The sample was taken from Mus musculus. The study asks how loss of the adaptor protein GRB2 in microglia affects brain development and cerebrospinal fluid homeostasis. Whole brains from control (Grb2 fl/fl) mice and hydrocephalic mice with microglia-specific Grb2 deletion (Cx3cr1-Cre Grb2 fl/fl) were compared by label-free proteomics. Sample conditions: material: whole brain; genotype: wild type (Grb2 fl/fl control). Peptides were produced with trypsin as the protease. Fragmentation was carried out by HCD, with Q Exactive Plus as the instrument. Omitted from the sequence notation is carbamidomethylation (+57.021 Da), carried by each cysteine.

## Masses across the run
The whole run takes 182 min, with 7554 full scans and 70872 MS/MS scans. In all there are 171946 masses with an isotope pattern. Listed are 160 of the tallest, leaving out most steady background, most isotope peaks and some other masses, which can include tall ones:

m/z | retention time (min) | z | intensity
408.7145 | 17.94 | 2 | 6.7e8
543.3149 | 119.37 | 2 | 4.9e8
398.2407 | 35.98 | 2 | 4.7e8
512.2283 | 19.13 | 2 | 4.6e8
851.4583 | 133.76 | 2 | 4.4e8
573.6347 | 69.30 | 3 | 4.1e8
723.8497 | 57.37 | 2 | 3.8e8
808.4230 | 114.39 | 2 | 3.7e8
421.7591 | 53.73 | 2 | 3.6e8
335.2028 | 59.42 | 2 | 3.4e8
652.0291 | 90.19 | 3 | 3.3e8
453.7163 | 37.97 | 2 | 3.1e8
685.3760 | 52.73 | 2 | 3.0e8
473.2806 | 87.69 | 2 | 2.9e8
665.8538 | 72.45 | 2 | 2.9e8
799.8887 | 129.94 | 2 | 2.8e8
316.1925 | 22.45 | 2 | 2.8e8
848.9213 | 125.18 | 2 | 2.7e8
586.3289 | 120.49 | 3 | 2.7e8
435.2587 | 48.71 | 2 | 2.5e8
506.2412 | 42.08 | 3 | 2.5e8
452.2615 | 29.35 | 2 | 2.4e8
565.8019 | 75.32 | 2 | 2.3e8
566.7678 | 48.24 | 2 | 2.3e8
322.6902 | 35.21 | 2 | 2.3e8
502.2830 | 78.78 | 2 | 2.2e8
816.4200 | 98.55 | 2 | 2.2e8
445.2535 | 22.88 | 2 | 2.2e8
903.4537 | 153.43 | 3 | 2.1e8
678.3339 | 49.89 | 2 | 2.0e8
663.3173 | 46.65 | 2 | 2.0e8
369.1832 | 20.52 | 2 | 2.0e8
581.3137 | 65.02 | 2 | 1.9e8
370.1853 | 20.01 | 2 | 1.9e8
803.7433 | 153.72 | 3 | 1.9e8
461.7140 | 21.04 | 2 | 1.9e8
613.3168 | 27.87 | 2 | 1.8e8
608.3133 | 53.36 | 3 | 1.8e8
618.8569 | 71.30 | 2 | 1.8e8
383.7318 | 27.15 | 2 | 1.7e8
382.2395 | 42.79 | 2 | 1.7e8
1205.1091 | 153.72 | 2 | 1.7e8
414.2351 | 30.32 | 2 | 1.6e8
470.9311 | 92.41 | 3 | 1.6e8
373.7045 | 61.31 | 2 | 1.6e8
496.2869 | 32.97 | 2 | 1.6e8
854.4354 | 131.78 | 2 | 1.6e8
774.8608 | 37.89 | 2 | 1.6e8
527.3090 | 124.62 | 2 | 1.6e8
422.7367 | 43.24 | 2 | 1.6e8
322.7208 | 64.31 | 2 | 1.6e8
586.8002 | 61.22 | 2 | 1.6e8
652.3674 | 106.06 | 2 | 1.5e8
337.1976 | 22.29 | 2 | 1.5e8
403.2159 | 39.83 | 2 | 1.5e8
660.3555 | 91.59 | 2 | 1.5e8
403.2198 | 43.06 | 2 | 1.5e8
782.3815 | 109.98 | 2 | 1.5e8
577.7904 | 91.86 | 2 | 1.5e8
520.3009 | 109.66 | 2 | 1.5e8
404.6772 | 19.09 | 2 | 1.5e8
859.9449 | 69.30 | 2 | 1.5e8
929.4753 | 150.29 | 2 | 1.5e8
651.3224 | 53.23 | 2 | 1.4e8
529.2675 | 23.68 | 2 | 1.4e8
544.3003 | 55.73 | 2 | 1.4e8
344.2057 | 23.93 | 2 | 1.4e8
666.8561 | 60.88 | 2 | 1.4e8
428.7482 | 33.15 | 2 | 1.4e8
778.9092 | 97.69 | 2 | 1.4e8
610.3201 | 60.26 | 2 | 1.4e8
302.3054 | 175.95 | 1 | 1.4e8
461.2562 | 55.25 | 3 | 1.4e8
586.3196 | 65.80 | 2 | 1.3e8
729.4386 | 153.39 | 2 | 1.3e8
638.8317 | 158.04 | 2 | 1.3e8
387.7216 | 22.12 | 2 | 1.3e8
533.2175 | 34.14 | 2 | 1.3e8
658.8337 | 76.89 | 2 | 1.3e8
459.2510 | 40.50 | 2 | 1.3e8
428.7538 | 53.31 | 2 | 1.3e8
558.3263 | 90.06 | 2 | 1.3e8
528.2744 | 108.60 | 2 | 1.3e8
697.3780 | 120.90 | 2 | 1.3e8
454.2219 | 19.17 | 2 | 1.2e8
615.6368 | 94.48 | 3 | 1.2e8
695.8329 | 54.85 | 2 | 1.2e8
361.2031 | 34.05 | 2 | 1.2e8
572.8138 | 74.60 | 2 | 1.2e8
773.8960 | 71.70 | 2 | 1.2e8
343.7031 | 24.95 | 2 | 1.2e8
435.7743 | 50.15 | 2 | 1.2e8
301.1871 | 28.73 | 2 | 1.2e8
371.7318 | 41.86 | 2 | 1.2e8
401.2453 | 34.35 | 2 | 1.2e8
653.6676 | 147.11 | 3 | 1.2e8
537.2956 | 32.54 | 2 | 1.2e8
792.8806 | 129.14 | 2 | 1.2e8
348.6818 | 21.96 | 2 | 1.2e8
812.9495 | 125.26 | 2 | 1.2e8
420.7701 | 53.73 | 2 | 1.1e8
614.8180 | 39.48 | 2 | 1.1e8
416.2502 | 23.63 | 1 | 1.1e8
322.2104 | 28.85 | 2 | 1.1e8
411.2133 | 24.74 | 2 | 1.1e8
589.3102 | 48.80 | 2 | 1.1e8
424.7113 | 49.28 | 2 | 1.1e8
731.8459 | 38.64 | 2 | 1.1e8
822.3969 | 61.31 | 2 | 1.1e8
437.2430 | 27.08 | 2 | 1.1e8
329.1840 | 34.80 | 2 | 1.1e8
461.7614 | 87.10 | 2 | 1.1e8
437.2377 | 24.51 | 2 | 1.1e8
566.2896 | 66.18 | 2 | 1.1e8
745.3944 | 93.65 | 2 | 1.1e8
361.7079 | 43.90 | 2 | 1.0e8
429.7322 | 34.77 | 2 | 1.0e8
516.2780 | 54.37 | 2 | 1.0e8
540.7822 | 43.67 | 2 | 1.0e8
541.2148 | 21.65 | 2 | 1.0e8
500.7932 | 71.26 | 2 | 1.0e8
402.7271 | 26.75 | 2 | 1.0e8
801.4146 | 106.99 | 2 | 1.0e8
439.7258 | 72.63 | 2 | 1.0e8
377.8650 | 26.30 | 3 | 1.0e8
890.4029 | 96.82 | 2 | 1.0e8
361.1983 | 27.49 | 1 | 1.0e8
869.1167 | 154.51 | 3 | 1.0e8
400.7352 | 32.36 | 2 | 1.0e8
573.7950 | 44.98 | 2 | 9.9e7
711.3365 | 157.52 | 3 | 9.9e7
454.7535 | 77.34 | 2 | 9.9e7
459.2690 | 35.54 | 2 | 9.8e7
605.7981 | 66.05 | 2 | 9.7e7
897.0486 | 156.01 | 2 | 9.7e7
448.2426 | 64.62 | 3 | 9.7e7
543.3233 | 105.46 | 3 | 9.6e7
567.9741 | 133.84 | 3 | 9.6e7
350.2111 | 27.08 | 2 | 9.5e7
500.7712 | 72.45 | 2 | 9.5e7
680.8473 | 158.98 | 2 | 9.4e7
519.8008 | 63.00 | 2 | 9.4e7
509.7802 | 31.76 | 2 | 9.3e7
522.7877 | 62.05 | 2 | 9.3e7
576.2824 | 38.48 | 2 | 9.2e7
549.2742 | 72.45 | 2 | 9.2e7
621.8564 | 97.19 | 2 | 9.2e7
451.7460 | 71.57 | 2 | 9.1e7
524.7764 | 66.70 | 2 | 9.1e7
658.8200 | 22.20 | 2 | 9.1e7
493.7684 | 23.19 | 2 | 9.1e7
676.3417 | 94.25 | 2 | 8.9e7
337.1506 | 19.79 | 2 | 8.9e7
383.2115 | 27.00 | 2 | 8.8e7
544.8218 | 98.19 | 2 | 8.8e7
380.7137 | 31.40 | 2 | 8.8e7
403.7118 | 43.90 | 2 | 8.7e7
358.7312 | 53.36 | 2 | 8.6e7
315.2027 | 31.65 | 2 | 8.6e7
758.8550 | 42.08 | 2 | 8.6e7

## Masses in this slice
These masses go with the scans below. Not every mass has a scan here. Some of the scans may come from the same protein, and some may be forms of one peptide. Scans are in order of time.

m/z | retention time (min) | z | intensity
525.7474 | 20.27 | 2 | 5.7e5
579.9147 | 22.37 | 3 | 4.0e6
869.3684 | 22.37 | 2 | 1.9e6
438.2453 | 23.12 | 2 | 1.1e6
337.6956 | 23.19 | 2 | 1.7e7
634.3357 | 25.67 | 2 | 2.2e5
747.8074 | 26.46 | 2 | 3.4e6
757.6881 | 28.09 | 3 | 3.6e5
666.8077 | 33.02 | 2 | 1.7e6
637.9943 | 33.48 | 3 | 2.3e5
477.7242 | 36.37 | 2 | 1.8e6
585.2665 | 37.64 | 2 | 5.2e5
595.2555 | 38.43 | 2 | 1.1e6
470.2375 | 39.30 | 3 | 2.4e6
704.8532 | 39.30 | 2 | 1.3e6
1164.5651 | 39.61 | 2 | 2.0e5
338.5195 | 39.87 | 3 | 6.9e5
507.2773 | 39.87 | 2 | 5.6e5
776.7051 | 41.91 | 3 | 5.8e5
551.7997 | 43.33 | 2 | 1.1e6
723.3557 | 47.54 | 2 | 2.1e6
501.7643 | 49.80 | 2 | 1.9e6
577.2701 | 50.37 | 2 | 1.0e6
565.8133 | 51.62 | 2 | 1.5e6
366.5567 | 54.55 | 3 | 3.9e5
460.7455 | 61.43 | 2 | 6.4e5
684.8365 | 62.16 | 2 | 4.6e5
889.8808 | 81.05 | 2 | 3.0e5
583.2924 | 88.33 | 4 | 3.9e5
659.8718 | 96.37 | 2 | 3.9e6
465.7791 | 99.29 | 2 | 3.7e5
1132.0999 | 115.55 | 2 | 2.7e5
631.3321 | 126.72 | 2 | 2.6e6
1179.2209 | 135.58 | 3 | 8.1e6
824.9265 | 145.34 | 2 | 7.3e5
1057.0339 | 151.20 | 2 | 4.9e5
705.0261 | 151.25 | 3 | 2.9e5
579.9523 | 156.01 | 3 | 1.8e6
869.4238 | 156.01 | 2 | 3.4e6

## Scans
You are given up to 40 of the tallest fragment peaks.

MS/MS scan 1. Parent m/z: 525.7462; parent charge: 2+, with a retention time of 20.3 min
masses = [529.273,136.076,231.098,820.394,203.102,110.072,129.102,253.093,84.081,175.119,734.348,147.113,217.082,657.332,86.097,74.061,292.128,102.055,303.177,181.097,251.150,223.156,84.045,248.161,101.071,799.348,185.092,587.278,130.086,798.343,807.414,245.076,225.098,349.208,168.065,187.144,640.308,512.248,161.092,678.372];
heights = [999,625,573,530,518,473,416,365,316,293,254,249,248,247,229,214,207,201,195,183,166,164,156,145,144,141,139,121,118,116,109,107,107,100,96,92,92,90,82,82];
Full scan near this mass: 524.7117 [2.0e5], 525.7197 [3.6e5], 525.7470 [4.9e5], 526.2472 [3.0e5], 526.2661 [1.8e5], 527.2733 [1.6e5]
Annotation: 74.061 (a1), 84.045 (E-H2O immonium), 101.071 (Q immonium), 102.055 (E immonium), 136.076 (Y immonium), 175.119 (y1), 203.102 (a2), 231.098 (b2), 292.128 (internal YQ), 303.177 (y2), 512.248 (y4-NH3), 529.273 (y4), 640.308 (y5-NH3), 657.332 (y5), 820.394 (y6)
Rank 1: TEYQPEQR
Chance of being right: 99%
Source protein: Neuronal vesicle trafficking-associated protein 2 (Nsg2, P47759)

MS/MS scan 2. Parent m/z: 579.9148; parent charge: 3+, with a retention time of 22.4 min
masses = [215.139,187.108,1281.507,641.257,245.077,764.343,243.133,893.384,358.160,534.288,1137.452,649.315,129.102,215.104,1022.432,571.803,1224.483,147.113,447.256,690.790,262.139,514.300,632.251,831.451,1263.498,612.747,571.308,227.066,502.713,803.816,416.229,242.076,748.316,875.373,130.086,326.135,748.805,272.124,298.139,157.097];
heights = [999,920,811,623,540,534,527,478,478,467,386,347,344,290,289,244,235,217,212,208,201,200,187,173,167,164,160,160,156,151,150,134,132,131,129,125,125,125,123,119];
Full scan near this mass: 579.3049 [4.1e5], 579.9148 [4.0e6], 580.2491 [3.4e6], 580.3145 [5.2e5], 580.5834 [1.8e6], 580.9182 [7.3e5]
Annotation: 129.102 (y1-H2O), 130.086 (y1-NH3), 147.113 (y1), 157.097 (internal VG), 187.108 (y3-NH3 2+), 215.104 (internal DV), 215.139 (a2), 227.066 (internal ED-H2O), 243.133 (b2), 245.077 (internal ED), 262.139 (y2), 272.124 (internal DVG), 358.160 (b3), 447.256 (y4), 502.713 (y9-H2O 2+), 534.288 (y5), 612.747 (y11 2+), 632.251 (y12-H2O 2+), 641.257 (y12 2+), 649.315 (y6), 690.790 (y13 2+), 764.343 (y7), 803.816 (y15-H2O 2+), 875.373 (y8-H2O), 893.384 (y8), 1022.432 (y9), 1137.452 (y10), 1224.483 (y11), 1263.498 (y12-H2O), 1281.507 (y12)
Rank 1: IEDVGSDEEDDSGKDK
Chance of being right: 99%
Source protein: Heat shock protein HSP 90-beta (Hsp90ab1, P11499)

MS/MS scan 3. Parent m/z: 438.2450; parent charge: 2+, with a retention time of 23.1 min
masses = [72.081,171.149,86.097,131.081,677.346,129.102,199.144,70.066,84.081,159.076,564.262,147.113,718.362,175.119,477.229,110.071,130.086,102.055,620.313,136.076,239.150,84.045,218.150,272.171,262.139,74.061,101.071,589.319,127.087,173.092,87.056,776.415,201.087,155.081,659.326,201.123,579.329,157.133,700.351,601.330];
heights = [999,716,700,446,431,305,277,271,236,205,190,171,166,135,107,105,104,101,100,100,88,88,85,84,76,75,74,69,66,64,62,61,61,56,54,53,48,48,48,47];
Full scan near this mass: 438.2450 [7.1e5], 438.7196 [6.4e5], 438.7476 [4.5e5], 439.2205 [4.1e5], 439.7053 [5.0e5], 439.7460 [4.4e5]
Annotation: 72.081 (V immonium), 84.045 (Q-NH3 immonium), 84.081 (K-NH3 immonium), 86.097 (L/I immonium), 101.071 (Q immonium), 129.102 (y1-H2O), 130.086 (y1-NH3), 147.113 (y1), 171.149 (a2), 199.144 (b2), 201.123 (internal LS), 262.139 (y2), 477.229 (y4), 564.262 (y5), 677.346 (y6), 776.415 (y7)
Rank 1: VVLSSQDK
Chance of being right: 99%
Source protein: BOS complex subunit NOMO1 (Nomo1, Q6GQT9)

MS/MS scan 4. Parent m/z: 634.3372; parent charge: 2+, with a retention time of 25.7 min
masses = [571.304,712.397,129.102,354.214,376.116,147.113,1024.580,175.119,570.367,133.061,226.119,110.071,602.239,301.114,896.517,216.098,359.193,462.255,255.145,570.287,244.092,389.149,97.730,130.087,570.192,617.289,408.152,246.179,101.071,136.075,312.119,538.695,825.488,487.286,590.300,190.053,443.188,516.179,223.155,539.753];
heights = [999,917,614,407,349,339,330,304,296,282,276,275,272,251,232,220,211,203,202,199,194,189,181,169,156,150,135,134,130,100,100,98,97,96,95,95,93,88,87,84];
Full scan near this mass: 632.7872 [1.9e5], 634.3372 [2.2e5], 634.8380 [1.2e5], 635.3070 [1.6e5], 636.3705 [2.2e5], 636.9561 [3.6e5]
Annotation: 101.071 (Q immonium), 129.102 (y1-H2O), 130.087 (y1-NH3), 147.113 (y1), 216.098 (a2), 244.092 (b2), 301.114 (b3), 354.214 (internal PQK), 359.193 (y3), 443.188 (b5), 487.286 (y4), 712.397 (y6), 825.488 (y7), 896.517 (y8), 1024.580 (y10)
Rank 1: DQGAALPQKPDK
Chance of being right: 99%
Source protein: non-specific serine/threonine protein kinase (Araf, E9Q0P8)

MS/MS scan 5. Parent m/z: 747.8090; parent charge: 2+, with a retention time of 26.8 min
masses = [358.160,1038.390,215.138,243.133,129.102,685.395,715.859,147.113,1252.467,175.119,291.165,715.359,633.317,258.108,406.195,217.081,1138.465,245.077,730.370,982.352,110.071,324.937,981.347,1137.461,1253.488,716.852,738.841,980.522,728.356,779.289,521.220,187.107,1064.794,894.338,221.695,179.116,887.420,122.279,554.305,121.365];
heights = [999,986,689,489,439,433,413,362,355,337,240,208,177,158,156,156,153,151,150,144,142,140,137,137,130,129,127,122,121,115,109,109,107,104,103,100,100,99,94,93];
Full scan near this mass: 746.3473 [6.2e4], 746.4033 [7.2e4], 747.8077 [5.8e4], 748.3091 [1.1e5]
Compared with scan 2, this peptide measures about 243.12 Da lighter. Shared peaks include scan 2's b2, b3 and y1. Shifted by that mass: scan 2's y5 to 291.165 (y3 here), y6 to 406.195 (y4 here), y7 to 521.220 (y5 here), y10 to 894.338 (y8 here), y11 to 981.347 (y9 here).
Annotation: 129.102 (y1-H2O), 147.113 (y1), 187.107 (y2-NH3), 215.138 (a2), 217.081 (internal ED-CO), 243.133 (b2), 245.077 (internal ED), 291.165 (y3), 358.160 (b3), 406.195 (y4), 521.220 (y5), 894.338 (y8), 981.347 (y9), 982.352 (y9 M+1), 1038.390 (y10), 1137.461 (y11), 1138.465 (y11 M+1), 1252.467 (y12)
Rank 1: IEDVGSDEEDDSGK
Chance of being right: 99%
Source protein: Heat shock protein HSP 90-beta (Hsp90ab1, P11499)

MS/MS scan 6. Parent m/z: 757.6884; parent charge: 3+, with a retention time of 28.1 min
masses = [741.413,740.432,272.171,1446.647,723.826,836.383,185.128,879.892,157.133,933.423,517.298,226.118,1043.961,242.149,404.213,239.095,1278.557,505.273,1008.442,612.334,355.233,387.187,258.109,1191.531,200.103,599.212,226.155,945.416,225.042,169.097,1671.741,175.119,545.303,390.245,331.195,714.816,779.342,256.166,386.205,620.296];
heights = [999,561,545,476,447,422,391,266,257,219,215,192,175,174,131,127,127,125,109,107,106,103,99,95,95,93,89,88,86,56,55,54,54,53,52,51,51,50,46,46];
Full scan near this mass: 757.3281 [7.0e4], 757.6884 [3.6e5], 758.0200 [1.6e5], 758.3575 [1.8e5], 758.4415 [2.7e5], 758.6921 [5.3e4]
Annotation: 157.133 (a2), 169.097 (internal PA), 185.128 (b2), 200.103 (internal AAG), 226.118 (internal PQ), 256.166 (b3), 258.109 (internal GAE), 390.245 (y3), 505.273 (y4), 620.296 (y5), 714.816 (y14-H2O 2+), 723.826 (y14 2+), 779.342 (y15-NH3 2+), 836.383 (y7), 879.892 (y17 2+), 933.423 (y8), 1008.442 (y20 2+), 1043.961 (y21 2+), 1191.531 (y11), 1278.557 (y12), 1446.647 (y14), 1671.741 (y16)
Rank 1: LAAGAESPQPASGNSPSEDDRSK
Chance of being right: 99%
Source protein: Protein kinase C epsilon type (Prkce, P16054)

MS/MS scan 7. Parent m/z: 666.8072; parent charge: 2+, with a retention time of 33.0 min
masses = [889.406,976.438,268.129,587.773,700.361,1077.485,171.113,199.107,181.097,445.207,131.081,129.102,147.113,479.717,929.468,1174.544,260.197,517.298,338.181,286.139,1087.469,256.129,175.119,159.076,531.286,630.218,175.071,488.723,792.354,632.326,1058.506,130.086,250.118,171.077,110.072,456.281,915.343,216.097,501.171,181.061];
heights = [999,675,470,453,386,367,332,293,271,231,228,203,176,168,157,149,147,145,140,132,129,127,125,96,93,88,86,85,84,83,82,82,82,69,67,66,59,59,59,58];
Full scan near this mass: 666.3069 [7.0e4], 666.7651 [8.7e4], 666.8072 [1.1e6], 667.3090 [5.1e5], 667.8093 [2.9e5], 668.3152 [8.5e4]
Annotation: 129.102 (y1-H2O), 130.086 (y1-NH3), 131.081 (a2), 147.113 (y1), 159.076 (b2), 171.113 (internal PT-CO), 181.097 (internal PT-H2O), 199.107 (internal PT), 256.129 (b3), 260.197 (y2), 268.129 (internal PTS-H2O), 286.139 (internal PTS), 445.207 (y7 2+), 479.717 (y8-H2O 2+), 488.723 (y8 2+), 517.298 (y4), 587.773 (y10 2+), 630.218 (internal PCDQE), 632.326 (y5), 792.354 (y6), 889.406 (y7), 976.438 (y8), 1077.485 (y9), 1174.544 (y10)
Rank 1: SAPTSPCDQELK
Chance of being right: 99%
Source protein: Protein kinase C epsilon type (Prkce, P16054)

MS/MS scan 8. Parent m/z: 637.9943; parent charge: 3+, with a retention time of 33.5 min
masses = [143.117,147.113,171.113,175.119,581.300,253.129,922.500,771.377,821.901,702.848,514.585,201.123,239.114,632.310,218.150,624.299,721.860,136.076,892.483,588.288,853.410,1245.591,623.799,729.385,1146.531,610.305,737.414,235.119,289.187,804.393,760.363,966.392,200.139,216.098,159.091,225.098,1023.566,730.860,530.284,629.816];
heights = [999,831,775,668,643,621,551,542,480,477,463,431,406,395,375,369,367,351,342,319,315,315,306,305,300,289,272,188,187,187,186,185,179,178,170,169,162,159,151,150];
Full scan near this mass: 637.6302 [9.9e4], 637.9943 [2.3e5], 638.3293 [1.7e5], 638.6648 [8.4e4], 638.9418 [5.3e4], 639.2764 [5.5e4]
Annotation: 136.076 (Y immonium), 143.117 (a2), 147.113 (y1), 171.113 (b2), 200.139 (y2-H2O), 201.123 (y2-NH3), 218.150 (y2), 225.098 (internal HS), 239.114 (internal TH), 289.187 (y3), 530.284 (y10 2+), 623.799 (b13 2+), 624.299 (b13 2+ M+1), 702.848 (y14 2+), 721.860 (b15-H2O 2+), 730.860 (b15 2+), 737.414 (y7), 771.377 (y15 2+), 821.901 (y16 2+), 853.410 (b9), 922.500 (y9)
Rank 1: AVVTHSSGNHGQALTYAAK
Chance of being right: 99%
Source protein: Serine racemase (Srr, Q9QZX7)

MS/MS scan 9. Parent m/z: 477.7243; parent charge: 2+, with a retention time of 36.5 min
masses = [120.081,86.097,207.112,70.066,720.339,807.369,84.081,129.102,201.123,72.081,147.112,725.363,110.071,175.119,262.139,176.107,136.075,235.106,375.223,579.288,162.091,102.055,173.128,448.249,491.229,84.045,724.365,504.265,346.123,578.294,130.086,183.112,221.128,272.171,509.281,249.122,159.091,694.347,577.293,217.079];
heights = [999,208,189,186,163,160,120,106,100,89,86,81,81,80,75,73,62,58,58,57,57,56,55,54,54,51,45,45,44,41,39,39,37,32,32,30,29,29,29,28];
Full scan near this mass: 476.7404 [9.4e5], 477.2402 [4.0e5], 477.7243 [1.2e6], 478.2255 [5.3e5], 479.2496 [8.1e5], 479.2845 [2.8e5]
Annotation: 84.045 (E-H2O immonium), 84.081 (K-NH3 immonium), 86.097 (L/I immonium), 102.055 (E immonium), 120.081 (F immonium), 129.102 (y1-H2O), 130.086 (y1-NH3), 147.112 (y1), 207.112 (a2), 235.106 (b2), 262.139 (y2), 346.123 (internal SEE), 375.223 (y3), 504.265 (y4), 720.339 (y6), 807.369 (y7)
Rank 1: FSSEELDK
Chance of being right: 99%
Source protein: Alpha-2-macroglobulin receptor-associated protein (Lrpap1, P55302)

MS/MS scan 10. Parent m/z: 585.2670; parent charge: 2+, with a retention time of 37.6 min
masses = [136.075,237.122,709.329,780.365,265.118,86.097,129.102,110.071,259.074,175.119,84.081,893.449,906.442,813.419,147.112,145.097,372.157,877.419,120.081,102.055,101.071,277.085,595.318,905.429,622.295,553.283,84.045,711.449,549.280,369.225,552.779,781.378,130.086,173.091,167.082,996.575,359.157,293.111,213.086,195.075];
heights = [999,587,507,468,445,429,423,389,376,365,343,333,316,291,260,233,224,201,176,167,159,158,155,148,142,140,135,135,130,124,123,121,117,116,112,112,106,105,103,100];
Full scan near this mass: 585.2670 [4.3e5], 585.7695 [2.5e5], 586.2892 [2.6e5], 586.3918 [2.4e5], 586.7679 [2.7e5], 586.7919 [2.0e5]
Annotation: 84.045 (E-H2O immonium), 86.097 (L/I immonium), 102.055 (a1), 175.119 (y1), 213.086 (b2-CH4SO), 259.074 (b2-H2O), 277.085 (b2), 372.157 (b3-H2O), 622.295 (y5), 709.329 (y6), 780.365 (y7), 893.449 (y8)
Rank 1: EM[Oxidation]LASCSSLR
Chance of being right: 99%
Source protein: Leucine--tRNA ligase, cytoplasmic (Lars1, Q8BMJ2)

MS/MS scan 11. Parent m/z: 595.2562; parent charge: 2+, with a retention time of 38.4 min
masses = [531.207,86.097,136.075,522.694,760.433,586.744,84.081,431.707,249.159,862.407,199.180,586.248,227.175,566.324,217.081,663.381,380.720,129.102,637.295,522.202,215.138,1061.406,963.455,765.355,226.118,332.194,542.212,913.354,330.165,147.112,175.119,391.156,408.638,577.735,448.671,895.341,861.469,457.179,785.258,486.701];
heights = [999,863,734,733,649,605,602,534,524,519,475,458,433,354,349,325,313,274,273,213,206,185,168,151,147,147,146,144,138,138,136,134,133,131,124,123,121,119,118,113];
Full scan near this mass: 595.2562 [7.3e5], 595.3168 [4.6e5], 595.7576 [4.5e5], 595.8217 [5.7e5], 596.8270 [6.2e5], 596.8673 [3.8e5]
Annotation: no ion series assigned
Rank 1: no confident match

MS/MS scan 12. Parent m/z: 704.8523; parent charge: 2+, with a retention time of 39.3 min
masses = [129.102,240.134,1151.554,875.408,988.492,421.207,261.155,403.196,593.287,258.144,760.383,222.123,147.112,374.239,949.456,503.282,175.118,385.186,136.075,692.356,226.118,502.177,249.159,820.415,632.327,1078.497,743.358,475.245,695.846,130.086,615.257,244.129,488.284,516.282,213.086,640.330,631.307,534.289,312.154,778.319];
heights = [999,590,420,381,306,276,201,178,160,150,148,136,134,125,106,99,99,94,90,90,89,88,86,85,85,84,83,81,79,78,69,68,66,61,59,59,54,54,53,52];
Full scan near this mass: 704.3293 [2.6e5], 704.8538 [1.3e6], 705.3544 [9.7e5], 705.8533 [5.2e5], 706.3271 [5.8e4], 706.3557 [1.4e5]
Annotation: 129.102 (y1-H2O), 130.086 (y1-NH3), 136.075 (Y immonium), 147.112 (y1), 240.134 (b2-H2O), 244.129 (y2-NH3), 258.144 (b2), 261.155 (y2), 374.239 (y3), 403.196 (b3-H2O), 421.207 (b3), 502.177 (internal DQEE), 503.282 (y4), 516.282 (b4-H2O), 534.289 (b4), 631.307 (b5-H2O), 632.327 (y5), 640.330 (y10 2+), 695.846 (precursor-H2O 2+), 743.358 (y6-NH3), 760.383 (y6), 875.408 (y7), 988.492 (y8), 1151.554 (y9)
Rank 1: EKYIDQEELNK
Chance of being right: 99%
Source protein: Heat shock protein HSP 90-beta (Hsp90ab1, P11499) (or a close relative)

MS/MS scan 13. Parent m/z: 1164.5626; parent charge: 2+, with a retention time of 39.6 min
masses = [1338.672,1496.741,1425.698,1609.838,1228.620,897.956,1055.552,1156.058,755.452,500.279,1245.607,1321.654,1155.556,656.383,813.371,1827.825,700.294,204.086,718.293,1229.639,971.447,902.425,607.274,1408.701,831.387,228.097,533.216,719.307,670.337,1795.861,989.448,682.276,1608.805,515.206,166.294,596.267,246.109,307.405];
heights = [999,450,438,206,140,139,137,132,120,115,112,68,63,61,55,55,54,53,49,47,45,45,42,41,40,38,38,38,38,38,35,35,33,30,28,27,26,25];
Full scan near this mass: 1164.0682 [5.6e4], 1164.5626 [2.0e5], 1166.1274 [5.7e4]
Annotation: 228.097 (b3-H2O), 246.109 (b3), 500.279 (y5), 515.206 (b6-H2O), 533.216 (b6), 656.383 (y6), 700.294 (b8-H2O), 718.293 (b8), 755.452 (y7), 813.371 (b9-H2O), 831.387 (b9), 897.956 (y18 2+), 902.425 (b10), 971.447 (b11-H2O), 989.448 (b11), 1055.552 (y10), 1155.556 (precursor-NH3 2+), 1156.058 (precursor-NH3 2+ M+1), 1321.654 (y13-NH3), 1338.672 (y13), 1408.701 (y14-NH3), 1425.698 (y14), 1496.741 (y15), 1609.838 (y16), 1827.825 (b19)
Rank 1: ASSATDGQLASPGENGEVRPGQAK picked at isotope +1
Chance of being right: 90%
Source protein: Protein kinase C epsilon type (Prkce, P16054)

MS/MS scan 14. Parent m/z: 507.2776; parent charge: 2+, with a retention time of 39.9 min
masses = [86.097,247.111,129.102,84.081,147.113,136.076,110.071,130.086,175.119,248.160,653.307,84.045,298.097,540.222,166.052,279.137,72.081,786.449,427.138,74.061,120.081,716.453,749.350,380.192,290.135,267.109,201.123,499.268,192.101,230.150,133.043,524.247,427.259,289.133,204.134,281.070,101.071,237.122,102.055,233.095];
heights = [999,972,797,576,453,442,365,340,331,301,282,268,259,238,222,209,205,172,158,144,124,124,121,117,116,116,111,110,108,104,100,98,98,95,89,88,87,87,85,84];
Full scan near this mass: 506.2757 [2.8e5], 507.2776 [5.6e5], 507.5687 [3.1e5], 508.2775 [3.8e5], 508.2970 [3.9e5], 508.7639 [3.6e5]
Annotation: 74.061 (T immonium), 84.045 (E-H2O immonium), 84.081 (K-NH3 immonium), 86.097 (L/I immonium), 102.055 (E immonium), 110.071 (H immonium), 129.102 (y1-H2O), 130.086 (y1-NH3), 133.043 (a1), 147.113 (y1), 230.150 (y2-H2O), 248.160 (y2), 298.097 (b2), 380.192 (internal HEL), 427.138 (b3), 427.259 (y7 2+), 540.222 (b4), 653.307 (b5), 716.453 (y6)
Rank 1: CHELIITK
Chance of being right: 99%
Source protein: Protein kinase C epsilon type (Prkce, P16054)

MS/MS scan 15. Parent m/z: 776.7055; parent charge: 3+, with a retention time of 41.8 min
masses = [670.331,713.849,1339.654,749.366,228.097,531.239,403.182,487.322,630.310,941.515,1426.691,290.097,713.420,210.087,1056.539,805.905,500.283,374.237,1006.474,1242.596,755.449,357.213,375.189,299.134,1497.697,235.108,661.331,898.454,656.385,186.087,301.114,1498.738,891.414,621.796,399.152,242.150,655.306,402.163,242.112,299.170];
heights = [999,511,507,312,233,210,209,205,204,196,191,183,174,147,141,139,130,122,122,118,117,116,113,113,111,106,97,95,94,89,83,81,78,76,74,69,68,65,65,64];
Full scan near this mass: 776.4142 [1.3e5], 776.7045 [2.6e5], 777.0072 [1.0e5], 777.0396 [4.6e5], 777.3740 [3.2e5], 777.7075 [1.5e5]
Annotation: 186.087 (internal GQ), 228.097 (b3-H2O), 242.112 (internal SPG), 242.150 (internal QL), 299.134 (b4-H2O), 299.170 (internal GQL), 301.114 (internal DGQ), 399.152 (internal PGEN[Deamidated]), 402.163 (internal TDGQ), 500.283 (y5), 621.796 (y12 2+), 656.385 (y6), 661.331 (y13-H2O 2+), 670.331 (y13 2+), 713.849 (y14 2+), 749.366 (y15 2+), 755.449 (y7), 805.905 (y16 2+), 898.454 (y18 2+), 941.515 (y9), 1006.474 (y20 2+), 1056.539 (y10), 1242.596 (y12), 1339.654 (y13), 1426.691 (y14)
Rank 1: ASSATDGQLASPGEN[Deamidated]GEVRPGQAK
Chance of being right: 99%
Source protein: Protein kinase C epsilon type (Prkce, P16054)

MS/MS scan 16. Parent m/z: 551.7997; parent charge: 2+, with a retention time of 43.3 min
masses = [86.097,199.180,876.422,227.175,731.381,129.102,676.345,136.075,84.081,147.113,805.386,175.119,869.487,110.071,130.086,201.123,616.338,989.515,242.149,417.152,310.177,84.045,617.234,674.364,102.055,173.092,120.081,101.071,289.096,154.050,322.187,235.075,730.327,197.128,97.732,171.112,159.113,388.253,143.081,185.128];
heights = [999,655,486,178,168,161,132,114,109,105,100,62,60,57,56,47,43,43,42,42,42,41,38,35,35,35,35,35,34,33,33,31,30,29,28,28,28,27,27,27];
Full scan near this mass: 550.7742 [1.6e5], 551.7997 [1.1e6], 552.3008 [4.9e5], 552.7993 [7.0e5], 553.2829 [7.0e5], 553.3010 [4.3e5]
Annotation: 84.045 (E-H2O immonium), 84.081 (K-NH3 immonium), 86.097 (L/I immonium), 101.071 (Q immonium), 102.055 (E immonium), 129.102 (y1-H2O), 130.086 (y1-NH3), 147.113 (y1), 185.128 (internal IA), 199.180 (a2), 227.175 (b2), 242.149 (internal QL), 289.096 (internal CQ), 388.253 (y3), 417.152 (internal CQQ), 676.345 (y5), 805.386 (y6), 876.422 (y7), 989.515 (y8)
Rank 1: LIAECQQLK
Chance of being right: 99%
Source protein: Serine/threonine-protein kinase SIK3 (Sik3, Q6P4S6)

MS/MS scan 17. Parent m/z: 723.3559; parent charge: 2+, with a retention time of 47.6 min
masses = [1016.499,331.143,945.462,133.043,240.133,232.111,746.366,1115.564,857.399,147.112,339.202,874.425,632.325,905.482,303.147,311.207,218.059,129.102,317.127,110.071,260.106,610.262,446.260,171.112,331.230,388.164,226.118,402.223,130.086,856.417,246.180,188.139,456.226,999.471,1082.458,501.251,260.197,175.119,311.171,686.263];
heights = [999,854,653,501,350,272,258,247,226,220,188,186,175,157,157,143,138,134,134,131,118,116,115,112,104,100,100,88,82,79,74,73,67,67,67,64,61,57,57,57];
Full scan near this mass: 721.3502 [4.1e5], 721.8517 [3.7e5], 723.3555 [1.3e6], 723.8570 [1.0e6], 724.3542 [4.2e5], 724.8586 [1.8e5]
Annotation: 129.102 (y1-H2O), 130.086 (y1-NH3), 133.043 (C(cam) immonium), 147.112 (y1), 171.112 (b2), 218.059 (internal GC), 232.111 (internal CV-CO), 260.106 (internal CV), 260.197 (y2), 303.147 (a3), 317.127 (internal GCV), 331.143 (b3), 331.230 (y3), 388.164 (internal GCVA), 446.260 (y4), 501.251 (b5), 632.325 (y6), 746.366 (y7), 856.417 (y8-H2O), 857.399 (y8-NH3), 874.425 (y8), 945.462 (y9), 999.471 (y10-NH3), 1016.499 (y10), 1115.564 (y11)
Rank 1: LGCVAAQNGEDAIK
Chance of being right: 99%
Source protein: Protein kinase C epsilon type (Prkce, P16054)

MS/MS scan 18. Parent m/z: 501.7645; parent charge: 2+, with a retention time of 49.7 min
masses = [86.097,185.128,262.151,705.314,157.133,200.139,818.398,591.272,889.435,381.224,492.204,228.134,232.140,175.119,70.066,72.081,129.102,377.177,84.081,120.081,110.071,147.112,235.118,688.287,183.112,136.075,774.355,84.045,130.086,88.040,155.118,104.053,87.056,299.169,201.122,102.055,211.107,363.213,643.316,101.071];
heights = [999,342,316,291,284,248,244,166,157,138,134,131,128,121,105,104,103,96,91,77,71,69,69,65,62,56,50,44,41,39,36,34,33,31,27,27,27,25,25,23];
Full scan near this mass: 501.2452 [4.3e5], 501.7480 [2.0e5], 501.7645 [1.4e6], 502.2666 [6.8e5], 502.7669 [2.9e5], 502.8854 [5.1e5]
Annotation: 72.081 (V immonium), 86.097 (L/I immonium), 87.056 (N immonium), 88.040 (D immonium), 157.133 (a2), 175.119 (y1), 185.128 (b2), 200.139 (internal LN-CO), 228.134 (internal LN), 262.151 (y2), 299.169 (internal ALN), 377.177 (y3), 492.204 (y4), 591.272 (y5), 688.287 (y6-NH3), 705.314 (y6), 818.398 (y7), 889.435 (y8)
Rank 1: IALNVDDSR
Chance of being right: 99%
Source protein: Protein kinase C epsilon type (Prkce, P16054)

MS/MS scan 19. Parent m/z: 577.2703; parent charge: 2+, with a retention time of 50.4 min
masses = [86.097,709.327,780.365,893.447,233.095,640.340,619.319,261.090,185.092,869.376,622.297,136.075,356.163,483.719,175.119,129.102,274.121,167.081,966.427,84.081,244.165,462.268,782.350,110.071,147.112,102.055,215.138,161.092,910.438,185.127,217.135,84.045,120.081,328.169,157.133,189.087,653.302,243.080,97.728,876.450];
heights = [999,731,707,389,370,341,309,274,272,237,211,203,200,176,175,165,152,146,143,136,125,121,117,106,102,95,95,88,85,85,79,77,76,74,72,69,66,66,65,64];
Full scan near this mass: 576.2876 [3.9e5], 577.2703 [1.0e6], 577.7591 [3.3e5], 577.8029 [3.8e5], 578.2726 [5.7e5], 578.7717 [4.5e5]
Against scan 10, this peptide measures about 15.99 Da lighter. Recurring here: scan 10's y1, y5, y6, y7 and y8. Moved by the same mass: that scan's b2 to 261.090.
Annotation: 84.045 (E-H2O immonium), 86.097 (L/I immonium), 102.055 (a1), 157.133 (internal LA-CO), 175.119 (y1), 185.127 (internal LA), 233.095 (a2), 243.080 (b2-H2O), 261.090 (b2), 356.163 (b3-H2O), 462.268 (y4), 622.297 (y5), 709.327 (y6), 780.365 (y7), 893.447 (y8)
Rank 1: EMLASCSSLR
Chance of being right: 99%
Source protein: Leucine--tRNA ligase, cytoplasmic (Lars1, Q8BMJ2)
Probable second peptide in the scan: TSPSEEYWR, charge 2, m/z 577.76; its peaks: 189.087 (b2), 653.302 (y4), 782.350 (y5), 869.376 (y6), 966.427 (y7)

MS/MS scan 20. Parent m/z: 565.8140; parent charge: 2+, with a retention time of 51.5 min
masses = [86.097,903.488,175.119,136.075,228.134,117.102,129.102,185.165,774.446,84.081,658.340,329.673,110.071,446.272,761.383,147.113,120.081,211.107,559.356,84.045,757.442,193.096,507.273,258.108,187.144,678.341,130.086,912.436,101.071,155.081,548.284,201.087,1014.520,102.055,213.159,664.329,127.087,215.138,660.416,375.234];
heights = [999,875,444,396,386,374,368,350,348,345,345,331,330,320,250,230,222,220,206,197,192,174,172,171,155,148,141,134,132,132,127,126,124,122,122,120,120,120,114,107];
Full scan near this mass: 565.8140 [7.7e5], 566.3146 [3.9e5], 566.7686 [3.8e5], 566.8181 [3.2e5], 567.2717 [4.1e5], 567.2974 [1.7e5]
Annotation: 84.045 (E-H2O immonium), 86.097 (L/I immonium), 101.071 (Q immonium), 102.055 (E immonium), 175.119 (y1), 187.144 (internal TI-CO), 211.107 (b2-NH3), 215.138 (internal TI), 228.134 (b2), 258.108 (internal QE), 375.234 (y3), 446.272 (y4), 507.273 (y9-H2O 2+), 559.356 (y5), 774.446 (y7), 903.488 (y8), 1014.520 (y9-NH3)
Rank 1: VQENTIASLR
Chance of being right: 99%
Source protein: Glycerophosphocholine phosphodiesterase GPCPD1 (Gpcpd1, Q8C0L9)

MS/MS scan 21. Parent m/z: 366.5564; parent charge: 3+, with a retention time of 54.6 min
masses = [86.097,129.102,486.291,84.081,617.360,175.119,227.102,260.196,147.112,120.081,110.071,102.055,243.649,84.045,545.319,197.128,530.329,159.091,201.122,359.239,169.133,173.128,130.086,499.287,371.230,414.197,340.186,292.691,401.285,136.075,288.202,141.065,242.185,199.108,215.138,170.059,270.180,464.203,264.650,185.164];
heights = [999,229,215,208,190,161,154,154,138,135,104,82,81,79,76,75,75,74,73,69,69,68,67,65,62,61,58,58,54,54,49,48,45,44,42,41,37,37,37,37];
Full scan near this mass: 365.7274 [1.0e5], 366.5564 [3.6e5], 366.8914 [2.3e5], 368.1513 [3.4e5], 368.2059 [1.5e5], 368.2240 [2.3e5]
Annotation: 84.045 (E-H2O immonium), 84.081 (K-NH3 immonium), 86.097 (L/I immonium), 102.055 (E immonium), 129.102 (y1-H2O), 130.086 (y1-NH3), 147.112 (y1), 199.108 (internal PE-CO), 227.102 (internal PE), 242.185 (b2), 243.649 (y4 2+), 260.196 (y2), 340.186 (internal ELP), 371.230 (y3-H2O), 486.291 (y4), 499.287 (b4)
Rank 1: LKQELPELK
Chance of being right: 75%
Lower-ranked matches: PEILKQEIK (25%)
More than one peptide fits the precursor and some of the fragments.
Source protein: Glycerophosphocholine phosphodiesterase GPCPD1 (Gpcpd1, Q8C0L9), if the peptide is right

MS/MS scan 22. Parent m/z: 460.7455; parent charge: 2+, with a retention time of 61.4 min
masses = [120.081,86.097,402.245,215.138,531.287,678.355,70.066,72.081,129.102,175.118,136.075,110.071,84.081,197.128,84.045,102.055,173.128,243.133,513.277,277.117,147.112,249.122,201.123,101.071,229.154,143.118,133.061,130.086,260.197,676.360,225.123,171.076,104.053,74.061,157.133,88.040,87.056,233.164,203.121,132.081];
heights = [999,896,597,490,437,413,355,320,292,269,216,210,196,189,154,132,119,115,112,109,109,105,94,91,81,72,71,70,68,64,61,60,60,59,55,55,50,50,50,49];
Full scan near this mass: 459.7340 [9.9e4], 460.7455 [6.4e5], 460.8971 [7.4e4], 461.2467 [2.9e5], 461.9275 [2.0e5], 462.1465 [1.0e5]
Annotation: 72.081 (V immonium), 84.045 (E-H2O immonium), 86.097 (L/I immonium), 102.055 (a1), 120.081 (F immonium), 175.118 (y1), 215.138 (a2), 225.123 (b2-H2O), 243.133 (b2), 249.122 (internal FE-CO), 277.117 (internal FE), 402.245 (y4), 513.277 (y5-H2O), 531.287 (y5), 678.355 (y6)
Rank 1: ELFEGAVR
Chance of being right: 99%
Source protein: GTP-binding protein REM 2 (Rem2, Q8VEL9)

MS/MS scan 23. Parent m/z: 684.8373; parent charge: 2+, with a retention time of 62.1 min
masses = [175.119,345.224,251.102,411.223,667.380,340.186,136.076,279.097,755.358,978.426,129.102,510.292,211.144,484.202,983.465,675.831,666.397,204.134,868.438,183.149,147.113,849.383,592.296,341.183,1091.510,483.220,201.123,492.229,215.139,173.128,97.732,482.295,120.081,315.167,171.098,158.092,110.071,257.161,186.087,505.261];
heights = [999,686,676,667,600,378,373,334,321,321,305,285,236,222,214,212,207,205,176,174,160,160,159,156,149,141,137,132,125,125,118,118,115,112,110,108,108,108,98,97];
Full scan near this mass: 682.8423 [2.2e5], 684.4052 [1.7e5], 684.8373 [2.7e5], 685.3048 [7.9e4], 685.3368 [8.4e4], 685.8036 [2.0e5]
Annotation: 129.102 (y1-H2O), 136.076 (Y immonium), 147.113 (y1), 158.092 (a2), 186.087 (b2), 204.134 (y2), 315.167 (y3-H2O), 483.220 (b5-H2O), 484.202 (b5-NH3), 505.261 (y5), 592.296 (y6), 675.831 (precursor-H2O 2+), 755.358 (y7), 868.438 (y8), 983.465 (y9)
Rank 1: QGSLDIYSTAEGK
Chance of being right: 99%
Source protein: SHC-transforming protein 3 (Shc3, Q61120)
Probable second peptide in the scan: DYIEEEVTDEK, charge 2, m/z 685.31; its peaks: 279.097 (b2), 492.229 (y4), 849.383 (y7), 978.426 (y8), 1091.510 (y9)

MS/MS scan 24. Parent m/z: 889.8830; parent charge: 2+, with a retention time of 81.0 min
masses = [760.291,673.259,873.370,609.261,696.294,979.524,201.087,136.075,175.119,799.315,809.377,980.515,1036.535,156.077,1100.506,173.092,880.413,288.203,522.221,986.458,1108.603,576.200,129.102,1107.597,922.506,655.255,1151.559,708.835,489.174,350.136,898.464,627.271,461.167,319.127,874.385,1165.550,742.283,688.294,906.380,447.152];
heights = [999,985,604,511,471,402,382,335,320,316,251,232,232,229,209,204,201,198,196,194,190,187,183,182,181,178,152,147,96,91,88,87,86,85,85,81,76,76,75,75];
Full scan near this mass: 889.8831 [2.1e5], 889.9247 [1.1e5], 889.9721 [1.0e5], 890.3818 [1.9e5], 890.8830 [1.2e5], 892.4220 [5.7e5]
Annotation: 136.075 (Y immonium), 156.077 (y1), 173.092 (a2), 201.087 (b2), 350.136 (internal EGY), 447.152 (internal PSDM[Oxidation]), 489.174 (y4), 576.200 (y5), 609.261 (y6-CH4SO), 655.255 (y6-H2O), 673.259 (y6), 688.294 (y12-NH3 2+), 696.294 (y7-CH4SO), 742.283 (y7-H2O), 760.291 (y7), 809.377 (y8-CH4SO), 873.370 (y8), 906.380 (b8), 986.458 (y9), 1100.506 (y10), 1165.550 (y11-CH4SO)
Rank 1: AEEGYENLLSPSDM[Oxidation]AH
Chance of being right: 99%
Source protein: Alpha-2-macroglobulin receptor-associated protein (Lrpap1, P55302)

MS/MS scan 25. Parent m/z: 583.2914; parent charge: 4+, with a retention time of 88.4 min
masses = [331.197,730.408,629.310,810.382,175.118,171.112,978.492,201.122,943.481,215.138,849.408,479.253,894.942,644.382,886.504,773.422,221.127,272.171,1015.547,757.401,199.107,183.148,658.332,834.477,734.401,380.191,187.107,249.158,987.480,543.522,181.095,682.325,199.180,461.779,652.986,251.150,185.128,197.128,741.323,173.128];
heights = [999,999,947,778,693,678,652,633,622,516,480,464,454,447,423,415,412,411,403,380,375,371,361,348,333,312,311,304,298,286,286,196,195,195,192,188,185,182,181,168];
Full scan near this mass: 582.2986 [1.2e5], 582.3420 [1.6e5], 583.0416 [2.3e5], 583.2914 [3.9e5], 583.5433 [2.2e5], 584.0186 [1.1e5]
Annotation: 543.522 (y18 4+), 629.310 (y15 3+), 644.382 (y5), 658.332 (y16 3+), 773.422 (y6), 886.504 (y7), 894.942 (y14 2+), 943.481 (y15 2+), 1015.547 (y8)
Rank 1: SAPTSPCDQELKELENNIRK picked at isotope +1
Chance of being right: 90%
Source protein: Protein kinase C epsilon type (Prkce, P16054)

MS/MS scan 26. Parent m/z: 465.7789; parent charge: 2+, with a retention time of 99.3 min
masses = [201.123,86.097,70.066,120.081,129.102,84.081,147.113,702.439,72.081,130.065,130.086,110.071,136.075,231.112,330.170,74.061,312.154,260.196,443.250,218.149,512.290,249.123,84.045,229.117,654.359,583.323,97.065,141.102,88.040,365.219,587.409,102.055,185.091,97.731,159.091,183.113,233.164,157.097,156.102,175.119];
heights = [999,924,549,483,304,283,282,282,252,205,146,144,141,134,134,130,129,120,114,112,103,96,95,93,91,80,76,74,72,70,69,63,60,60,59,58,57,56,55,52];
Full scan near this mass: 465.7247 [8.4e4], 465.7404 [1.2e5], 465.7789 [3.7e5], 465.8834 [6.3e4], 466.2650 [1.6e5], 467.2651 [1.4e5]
Annotation: 74.061 (T immonium), 84.081 (K-NH3 immonium), 86.097 (L/I immonium), 88.040 (a1), 129.102 (y1-H2O), 130.086 (y1-NH3), 147.113 (y1), 201.123 (a2), 229.117 (b2), 260.196 (y2), 443.250 (internal IDTL), 587.409 (y5), 702.439 (y6)
Rank 1: DIDTLILK
Chance of being right: 95%
Source protein: Transmembrane protein 178A (Tmem178a, Q9CZ16)

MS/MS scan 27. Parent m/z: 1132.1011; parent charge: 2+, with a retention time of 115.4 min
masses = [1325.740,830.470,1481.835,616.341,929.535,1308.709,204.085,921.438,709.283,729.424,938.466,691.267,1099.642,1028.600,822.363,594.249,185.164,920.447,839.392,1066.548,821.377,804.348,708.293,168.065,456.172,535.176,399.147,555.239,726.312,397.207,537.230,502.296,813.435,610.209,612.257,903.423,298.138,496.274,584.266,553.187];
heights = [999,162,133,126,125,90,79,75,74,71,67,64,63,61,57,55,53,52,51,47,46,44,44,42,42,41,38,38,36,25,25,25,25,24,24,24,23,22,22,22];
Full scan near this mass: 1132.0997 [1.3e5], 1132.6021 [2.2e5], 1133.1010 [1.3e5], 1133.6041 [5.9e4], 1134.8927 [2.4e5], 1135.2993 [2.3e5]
Annotation: 185.164 (a2), 298.138 (internal PEA), 397.207 (internal VPEA), 399.147 (internal PDGE), 456.172 (internal PDGEG), 496.274 (internal PEAVV), 502.296 (y4), 555.239 (internal PDGEGV), 616.341 (y5), 729.424 (y6), 813.435 (y7-NH3), 821.377 (b9-H2O), 822.363 (b9-NH3), 830.470 (y7), 839.392 (b9), 920.447 (b10-H2O), 921.438 (b10-NH3), 929.535 (y8), 938.466 (b10), 1028.600 (y9), 1099.642 (y10), 1308.709 (y12-NH3), 1325.740 (y12), 1481.835 (y14)
Rank 1: VLNGPDGEGVPEAVVTLNNQIK
Chance of being right: 90%
Source protein: BOS complex subunit NOMO1 (Nomo1, Q6GQT9)

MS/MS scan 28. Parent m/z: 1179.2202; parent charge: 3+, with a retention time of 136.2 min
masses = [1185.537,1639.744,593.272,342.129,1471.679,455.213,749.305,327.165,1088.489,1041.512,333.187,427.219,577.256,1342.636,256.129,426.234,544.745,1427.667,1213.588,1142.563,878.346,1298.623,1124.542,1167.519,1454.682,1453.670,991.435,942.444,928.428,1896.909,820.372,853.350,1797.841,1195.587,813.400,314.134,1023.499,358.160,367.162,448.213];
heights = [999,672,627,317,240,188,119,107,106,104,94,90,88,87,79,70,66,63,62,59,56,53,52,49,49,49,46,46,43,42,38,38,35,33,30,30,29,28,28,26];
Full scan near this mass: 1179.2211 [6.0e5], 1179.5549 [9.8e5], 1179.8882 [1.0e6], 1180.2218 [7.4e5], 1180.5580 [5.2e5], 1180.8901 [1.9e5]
Annotation: 256.129 (internal PSA), 314.134 (internal EPS), 327.165 (internal PSAA), 333.187 (y3), 342.129 (internal PDE), 358.160 (internal IDE), 426.234 (internal PSAAV), 448.213 (y4), 455.213 (internal PDEI), 544.745 (y10 2+), 577.256 (y5), 593.272 (y11 2+), 749.305 (y7), 813.400 (b8), 820.372 (y15 2+), 878.346 (y8), 942.444 (b9), 991.435 (y9), 1023.499 (b10-H2O), 1041.512 (b10), 1088.489 (y10), 1124.542 (b11-H2O), 1142.563 (b11), 1167.519 (y11-H2O), 1185.537 (y11), 1195.587 (b12-H2O), 1213.588 (b12), 1298.623 (y12), 1342.636 (b13), 1427.667 (y13), 1453.670 (b14-H2O), 1454.682 (b14-H2O M+1), 1471.679 (b14), 1639.744 (y15), 1797.841 (b18), 1896.909 (b19)
Rank 1: LGLGIDEDEVTAEEPSAAVPDEIPPLEGDEDASR
Chance of being right: 99%
Source protein: Heat shock protein HSP 90-beta (Hsp90ab1, P11499)

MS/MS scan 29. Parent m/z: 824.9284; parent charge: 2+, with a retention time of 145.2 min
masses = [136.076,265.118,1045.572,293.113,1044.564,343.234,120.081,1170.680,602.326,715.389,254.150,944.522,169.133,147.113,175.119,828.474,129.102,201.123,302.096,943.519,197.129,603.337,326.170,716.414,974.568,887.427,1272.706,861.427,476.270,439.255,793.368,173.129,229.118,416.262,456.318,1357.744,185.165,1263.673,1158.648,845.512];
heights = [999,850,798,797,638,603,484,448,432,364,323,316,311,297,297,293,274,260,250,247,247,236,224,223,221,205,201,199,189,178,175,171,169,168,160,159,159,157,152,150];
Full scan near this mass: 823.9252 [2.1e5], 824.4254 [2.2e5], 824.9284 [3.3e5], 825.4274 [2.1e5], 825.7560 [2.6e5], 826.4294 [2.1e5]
Annotation: 120.081 (F immonium), 129.102 (y1-H2O), 136.076 (Y immonium), 147.113 (y1), 169.133 (internal PV-CO), 197.129 (internal PV), 201.123 (internal VE-CO), 229.118 (internal VE), 265.118 (a2), 293.113 (b2), 326.170 (internal PVE), 343.234 (y3), 439.255 (internal PVEL), 456.318 (y4), 845.512 (y7), 974.568 (y8), 1170.680 (y10)
Rank 1: YEADPVELFEIPVK
Chance of being right: 99%
Source protein: Glycerophosphocholine phosphodiesterase GPCPD1 (Gpcpd1, Q8C0L9)

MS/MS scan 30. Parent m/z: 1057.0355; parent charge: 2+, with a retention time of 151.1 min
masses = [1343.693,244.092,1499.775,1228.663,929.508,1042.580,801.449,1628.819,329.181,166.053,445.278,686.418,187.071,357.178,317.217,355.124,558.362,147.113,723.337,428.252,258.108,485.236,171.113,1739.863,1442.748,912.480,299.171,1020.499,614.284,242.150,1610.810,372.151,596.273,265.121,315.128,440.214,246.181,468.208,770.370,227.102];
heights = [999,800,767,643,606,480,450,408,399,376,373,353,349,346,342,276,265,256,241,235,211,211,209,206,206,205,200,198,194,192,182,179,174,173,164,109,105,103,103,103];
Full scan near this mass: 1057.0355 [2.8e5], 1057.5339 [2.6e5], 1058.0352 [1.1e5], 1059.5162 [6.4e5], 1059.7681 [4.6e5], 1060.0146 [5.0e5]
Annotation: 147.113 (y1), 171.113 (internal GL), 187.071 (b2), 242.150 (internal LQ), 244.092 (b3), 246.181 (y2), 258.108 (internal QE), 299.171 (internal GLQ), 315.128 (internal QEG), 317.217 (y3), 329.181 (a4), 357.178 (b4), 372.151 (internal QDQ), 428.252 (y4-NH3), 445.278 (y4), 468.208 (b5-NH3), 485.236 (b5), 558.362 (y5), 596.273 (b6-H2O), 614.284 (b6), 686.418 (y6), 770.370 (b8), 801.449 (y7), 912.480 (y8-NH3), 929.508 (y8), 1042.580 (y9), 1228.663 (y10), 1343.693 (y11), 1442.748 (y12), 1499.775 (y13), 1610.810 (y14-H2O), 1628.819 (y14), 1739.863 (y15-NH3)
Rank 1: GEGLQEGVDWLQDQIQAVK
Chance of being right: 99%
Source protein: ADP-ribosylation factor-like protein 6 (Arl6, O88848)

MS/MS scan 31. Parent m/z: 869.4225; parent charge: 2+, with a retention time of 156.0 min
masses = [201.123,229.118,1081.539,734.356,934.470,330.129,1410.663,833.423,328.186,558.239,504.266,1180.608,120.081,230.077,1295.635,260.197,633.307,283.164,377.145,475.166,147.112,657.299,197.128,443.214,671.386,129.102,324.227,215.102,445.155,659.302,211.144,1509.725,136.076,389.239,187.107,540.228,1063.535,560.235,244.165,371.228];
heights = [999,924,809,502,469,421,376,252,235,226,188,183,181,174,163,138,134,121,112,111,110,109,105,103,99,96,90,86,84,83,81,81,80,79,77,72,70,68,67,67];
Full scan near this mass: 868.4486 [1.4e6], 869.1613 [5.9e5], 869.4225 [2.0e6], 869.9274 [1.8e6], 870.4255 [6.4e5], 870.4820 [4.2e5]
Annotation: 120.081 (F immonium), 129.102 (y1-H2O), 147.112 (y1), 187.107 (internal VD-CO), 201.123 (a2), 215.102 (internal VD), 229.118 (b2), 260.197 (y2), 328.186 (b3), 330.129 (internal VDD), 371.228 (y3-H2O), 389.239 (y3), 443.214 (b4), 475.166 (internal TEDE), 504.266 (y4), 540.228 (b5-H2O), 558.239 (b5), 633.307 (y5), 734.356 (y6), 833.423 (y7), 934.470 (y8), 1063.535 (y9-H2O), 1081.539 (y9), 1180.608 (y10), 1295.635 (y11), 1410.663 (y12), 1509.725 (y13)
Rank 1: DLVDDVFTVTEDEIK
Chance of being right: 99%
Source protein: Serine racemase (Srr, Q9QZX7)

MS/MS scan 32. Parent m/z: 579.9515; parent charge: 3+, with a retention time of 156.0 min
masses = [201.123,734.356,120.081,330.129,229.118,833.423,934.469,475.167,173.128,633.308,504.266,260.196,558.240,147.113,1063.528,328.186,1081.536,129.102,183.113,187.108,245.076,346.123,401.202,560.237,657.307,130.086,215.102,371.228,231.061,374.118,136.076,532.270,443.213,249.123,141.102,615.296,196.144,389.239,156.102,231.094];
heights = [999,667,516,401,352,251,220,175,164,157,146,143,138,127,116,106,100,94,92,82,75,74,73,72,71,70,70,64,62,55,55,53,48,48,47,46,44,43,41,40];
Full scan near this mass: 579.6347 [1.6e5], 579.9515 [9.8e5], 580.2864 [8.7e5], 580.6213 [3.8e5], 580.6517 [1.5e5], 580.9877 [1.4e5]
The same neutral mass as scan 31, in a different charge state and at about the same time. Shared peaks include scan 31's y2, y3, y4, y5, y6, y7, y8 and y9.
Annotation: 120.081 (F immonium), 129.102 (y1-H2O), 130.086 (y1-NH3), 147.113 (y1), 187.108 (internal VD-CO), 201.123 (a2), 215.102 (internal VD), 229.118 (b2), 231.061 (internal DD), 245.076 (internal ED), 249.123 (internal FT), 260.196 (y2), 328.186 (b3), 330.129 (internal VDD), 346.123 (internal TED), 371.228 (y3-H2O), 374.118 (internal EDE), 389.239 (y3), 443.213 (b4), 475.167 (internal TEDE), 504.266 (y4), 532.270 (y9-H2O 2+), 558.240 (b5), 615.296 (y5-H2O), 633.308 (y5), 657.307 (b6), 734.356 (y6), 833.423 (y7), 934.469 (y8), 1063.528 (y9-H2O), 1081.536 (y9)
Rank 1: DLVDDVFTVTEDEIK
Chance of being right: 99%
Source protein: Serine racemase (Srr, Q9QZX7)

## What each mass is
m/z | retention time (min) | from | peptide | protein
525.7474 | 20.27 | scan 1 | TEYQPEQR | Nsg2
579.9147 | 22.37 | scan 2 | IEDVGSDEEDDSGKDK | Hsp90ab1
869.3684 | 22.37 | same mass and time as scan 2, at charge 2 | IEDVGSDEEDDSGKDK | Hsp90ab1
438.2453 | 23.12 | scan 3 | VVLSSQDK | Nomo1
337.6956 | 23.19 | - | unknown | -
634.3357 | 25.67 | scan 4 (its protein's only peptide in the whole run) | DQGAALPQKPDK | Araf (rests on one peptide)
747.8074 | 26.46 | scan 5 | IEDVGSDEEDDSGK | Hsp90ab1
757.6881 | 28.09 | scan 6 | LAAGAESPQPASGNSPSEDDRSK | Prkce
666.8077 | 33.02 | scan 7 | SAPTSPCDQELK | Prkce
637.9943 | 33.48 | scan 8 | AVVTHSSGNHGQALTYAAK | Srr
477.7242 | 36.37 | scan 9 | FSSEELDK | Lrpap1
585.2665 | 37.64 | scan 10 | EM[Oxidation]LASCSSLR | Lars1
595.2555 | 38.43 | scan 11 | unknown | -
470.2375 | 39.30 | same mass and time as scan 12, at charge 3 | EKYIDQEELNK | Hsp90ab1 (or a close relative)
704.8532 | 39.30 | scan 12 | EKYIDQEELNK | Hsp90ab1 (or a close relative)
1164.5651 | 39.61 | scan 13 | ASSATDGQLASPGENGEVRPGQAK picked at isotope +1 | Prkce
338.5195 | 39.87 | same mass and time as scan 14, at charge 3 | CHELIITK | Prkce
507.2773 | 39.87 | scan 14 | CHELIITK | Prkce
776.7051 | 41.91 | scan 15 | ASSATDGQLASPGEN[Deamidated]GEVRPGQAK | Prkce
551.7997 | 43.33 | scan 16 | LIAECQQLK | Sik3
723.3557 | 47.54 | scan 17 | LGCVAAQNGEDAIK | Prkce
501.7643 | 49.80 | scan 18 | IALNVDDSR | Prkce
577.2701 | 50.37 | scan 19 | EMLASCSSLR | Lars1
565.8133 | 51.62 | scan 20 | VQENTIASLR | Gpcpd1
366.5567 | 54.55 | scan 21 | LKQELPELK (uncertain) | Gpcpd1, if the peptide is right
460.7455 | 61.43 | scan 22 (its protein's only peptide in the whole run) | ELFEGAVR | Rem2 (rests on one peptide)
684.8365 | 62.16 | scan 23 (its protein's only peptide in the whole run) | QGSLDIYSTAEGK | Shc3 (rests on one peptide)
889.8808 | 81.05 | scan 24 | AEEGYENLLSPSDM[Oxidation]AH | Lrpap1
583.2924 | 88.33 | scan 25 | SAPTSPCDQELKELENNIRK picked at isotope +1 | Prkce
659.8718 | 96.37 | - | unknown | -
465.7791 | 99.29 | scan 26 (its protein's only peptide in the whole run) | DIDTLILK | Tmem178a (rests on one peptide)
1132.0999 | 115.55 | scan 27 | VLNGPDGEGVPEAVVTLNNQIK | Nomo1
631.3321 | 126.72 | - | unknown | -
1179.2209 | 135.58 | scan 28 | LGLGIDEDEVTAEEPSAAVPDEIPPLEGDEDASR | Hsp90ab1
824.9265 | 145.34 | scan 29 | YEADPVELFEIPVK | Gpcpd1
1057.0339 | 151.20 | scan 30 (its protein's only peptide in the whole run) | GEGLQEGVDWLQDQIQAVK | Arl6 (rests on one peptide)
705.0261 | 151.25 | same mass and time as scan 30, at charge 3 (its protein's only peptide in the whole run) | GEGLQEGVDWLQDQIQAVK | Arl6 (rests on one peptide)
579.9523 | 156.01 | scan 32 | DLVDDVFTVTEDEIK | Srr
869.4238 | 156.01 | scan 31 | DLVDDVFTVTEDEIK | Srr

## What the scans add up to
- Scans 2, 5, 12 and 28: 4 peptides of Heat shock protein HSP 90-beta (Hsp90ab1, P11499). These scans cover residues 250-265, 274-284 and 686-719 of its 724 residues. 1 of the peptides could also come from a close relative.
- Scans 3 and 27: 2 peptides of BOS complex subunit NOMO1 (Nomo1, Q6GQT9). These scans cover residues 327-348 and 423-430 of its 1214 residues.
- Scans 6, 7, 13, 14, 15, 17, 18 and 25: 7 peptides of Protein kinase C epsilon type (Prkce, P16054). These scans cover residues 42-50, 212-219, 323-365, 378-401 and 650-663 of its 737 residues.
- Scans 8, 31 and 32: 2 peptides of Serine racemase (Srr, Q9QZX7). These scans cover residues 78-96 and 254-268 of its 339 residues.
- Scans 9 and 24: 2 peptides of Alpha-2-macroglobulin receptor-associated protein (Lrpap1, P55302). These scans cover residues 167-174 and 199-214 of its 360 residues.
- Scans 20 and 29: 2 peptides of Glycerophosphocholine phosphodiesterase GPCPD1 (Gpcpd1, Q8C0L9). These scans cover residues 341-350 and 388-401 of its 675 residues. Scan 21 may belong here too.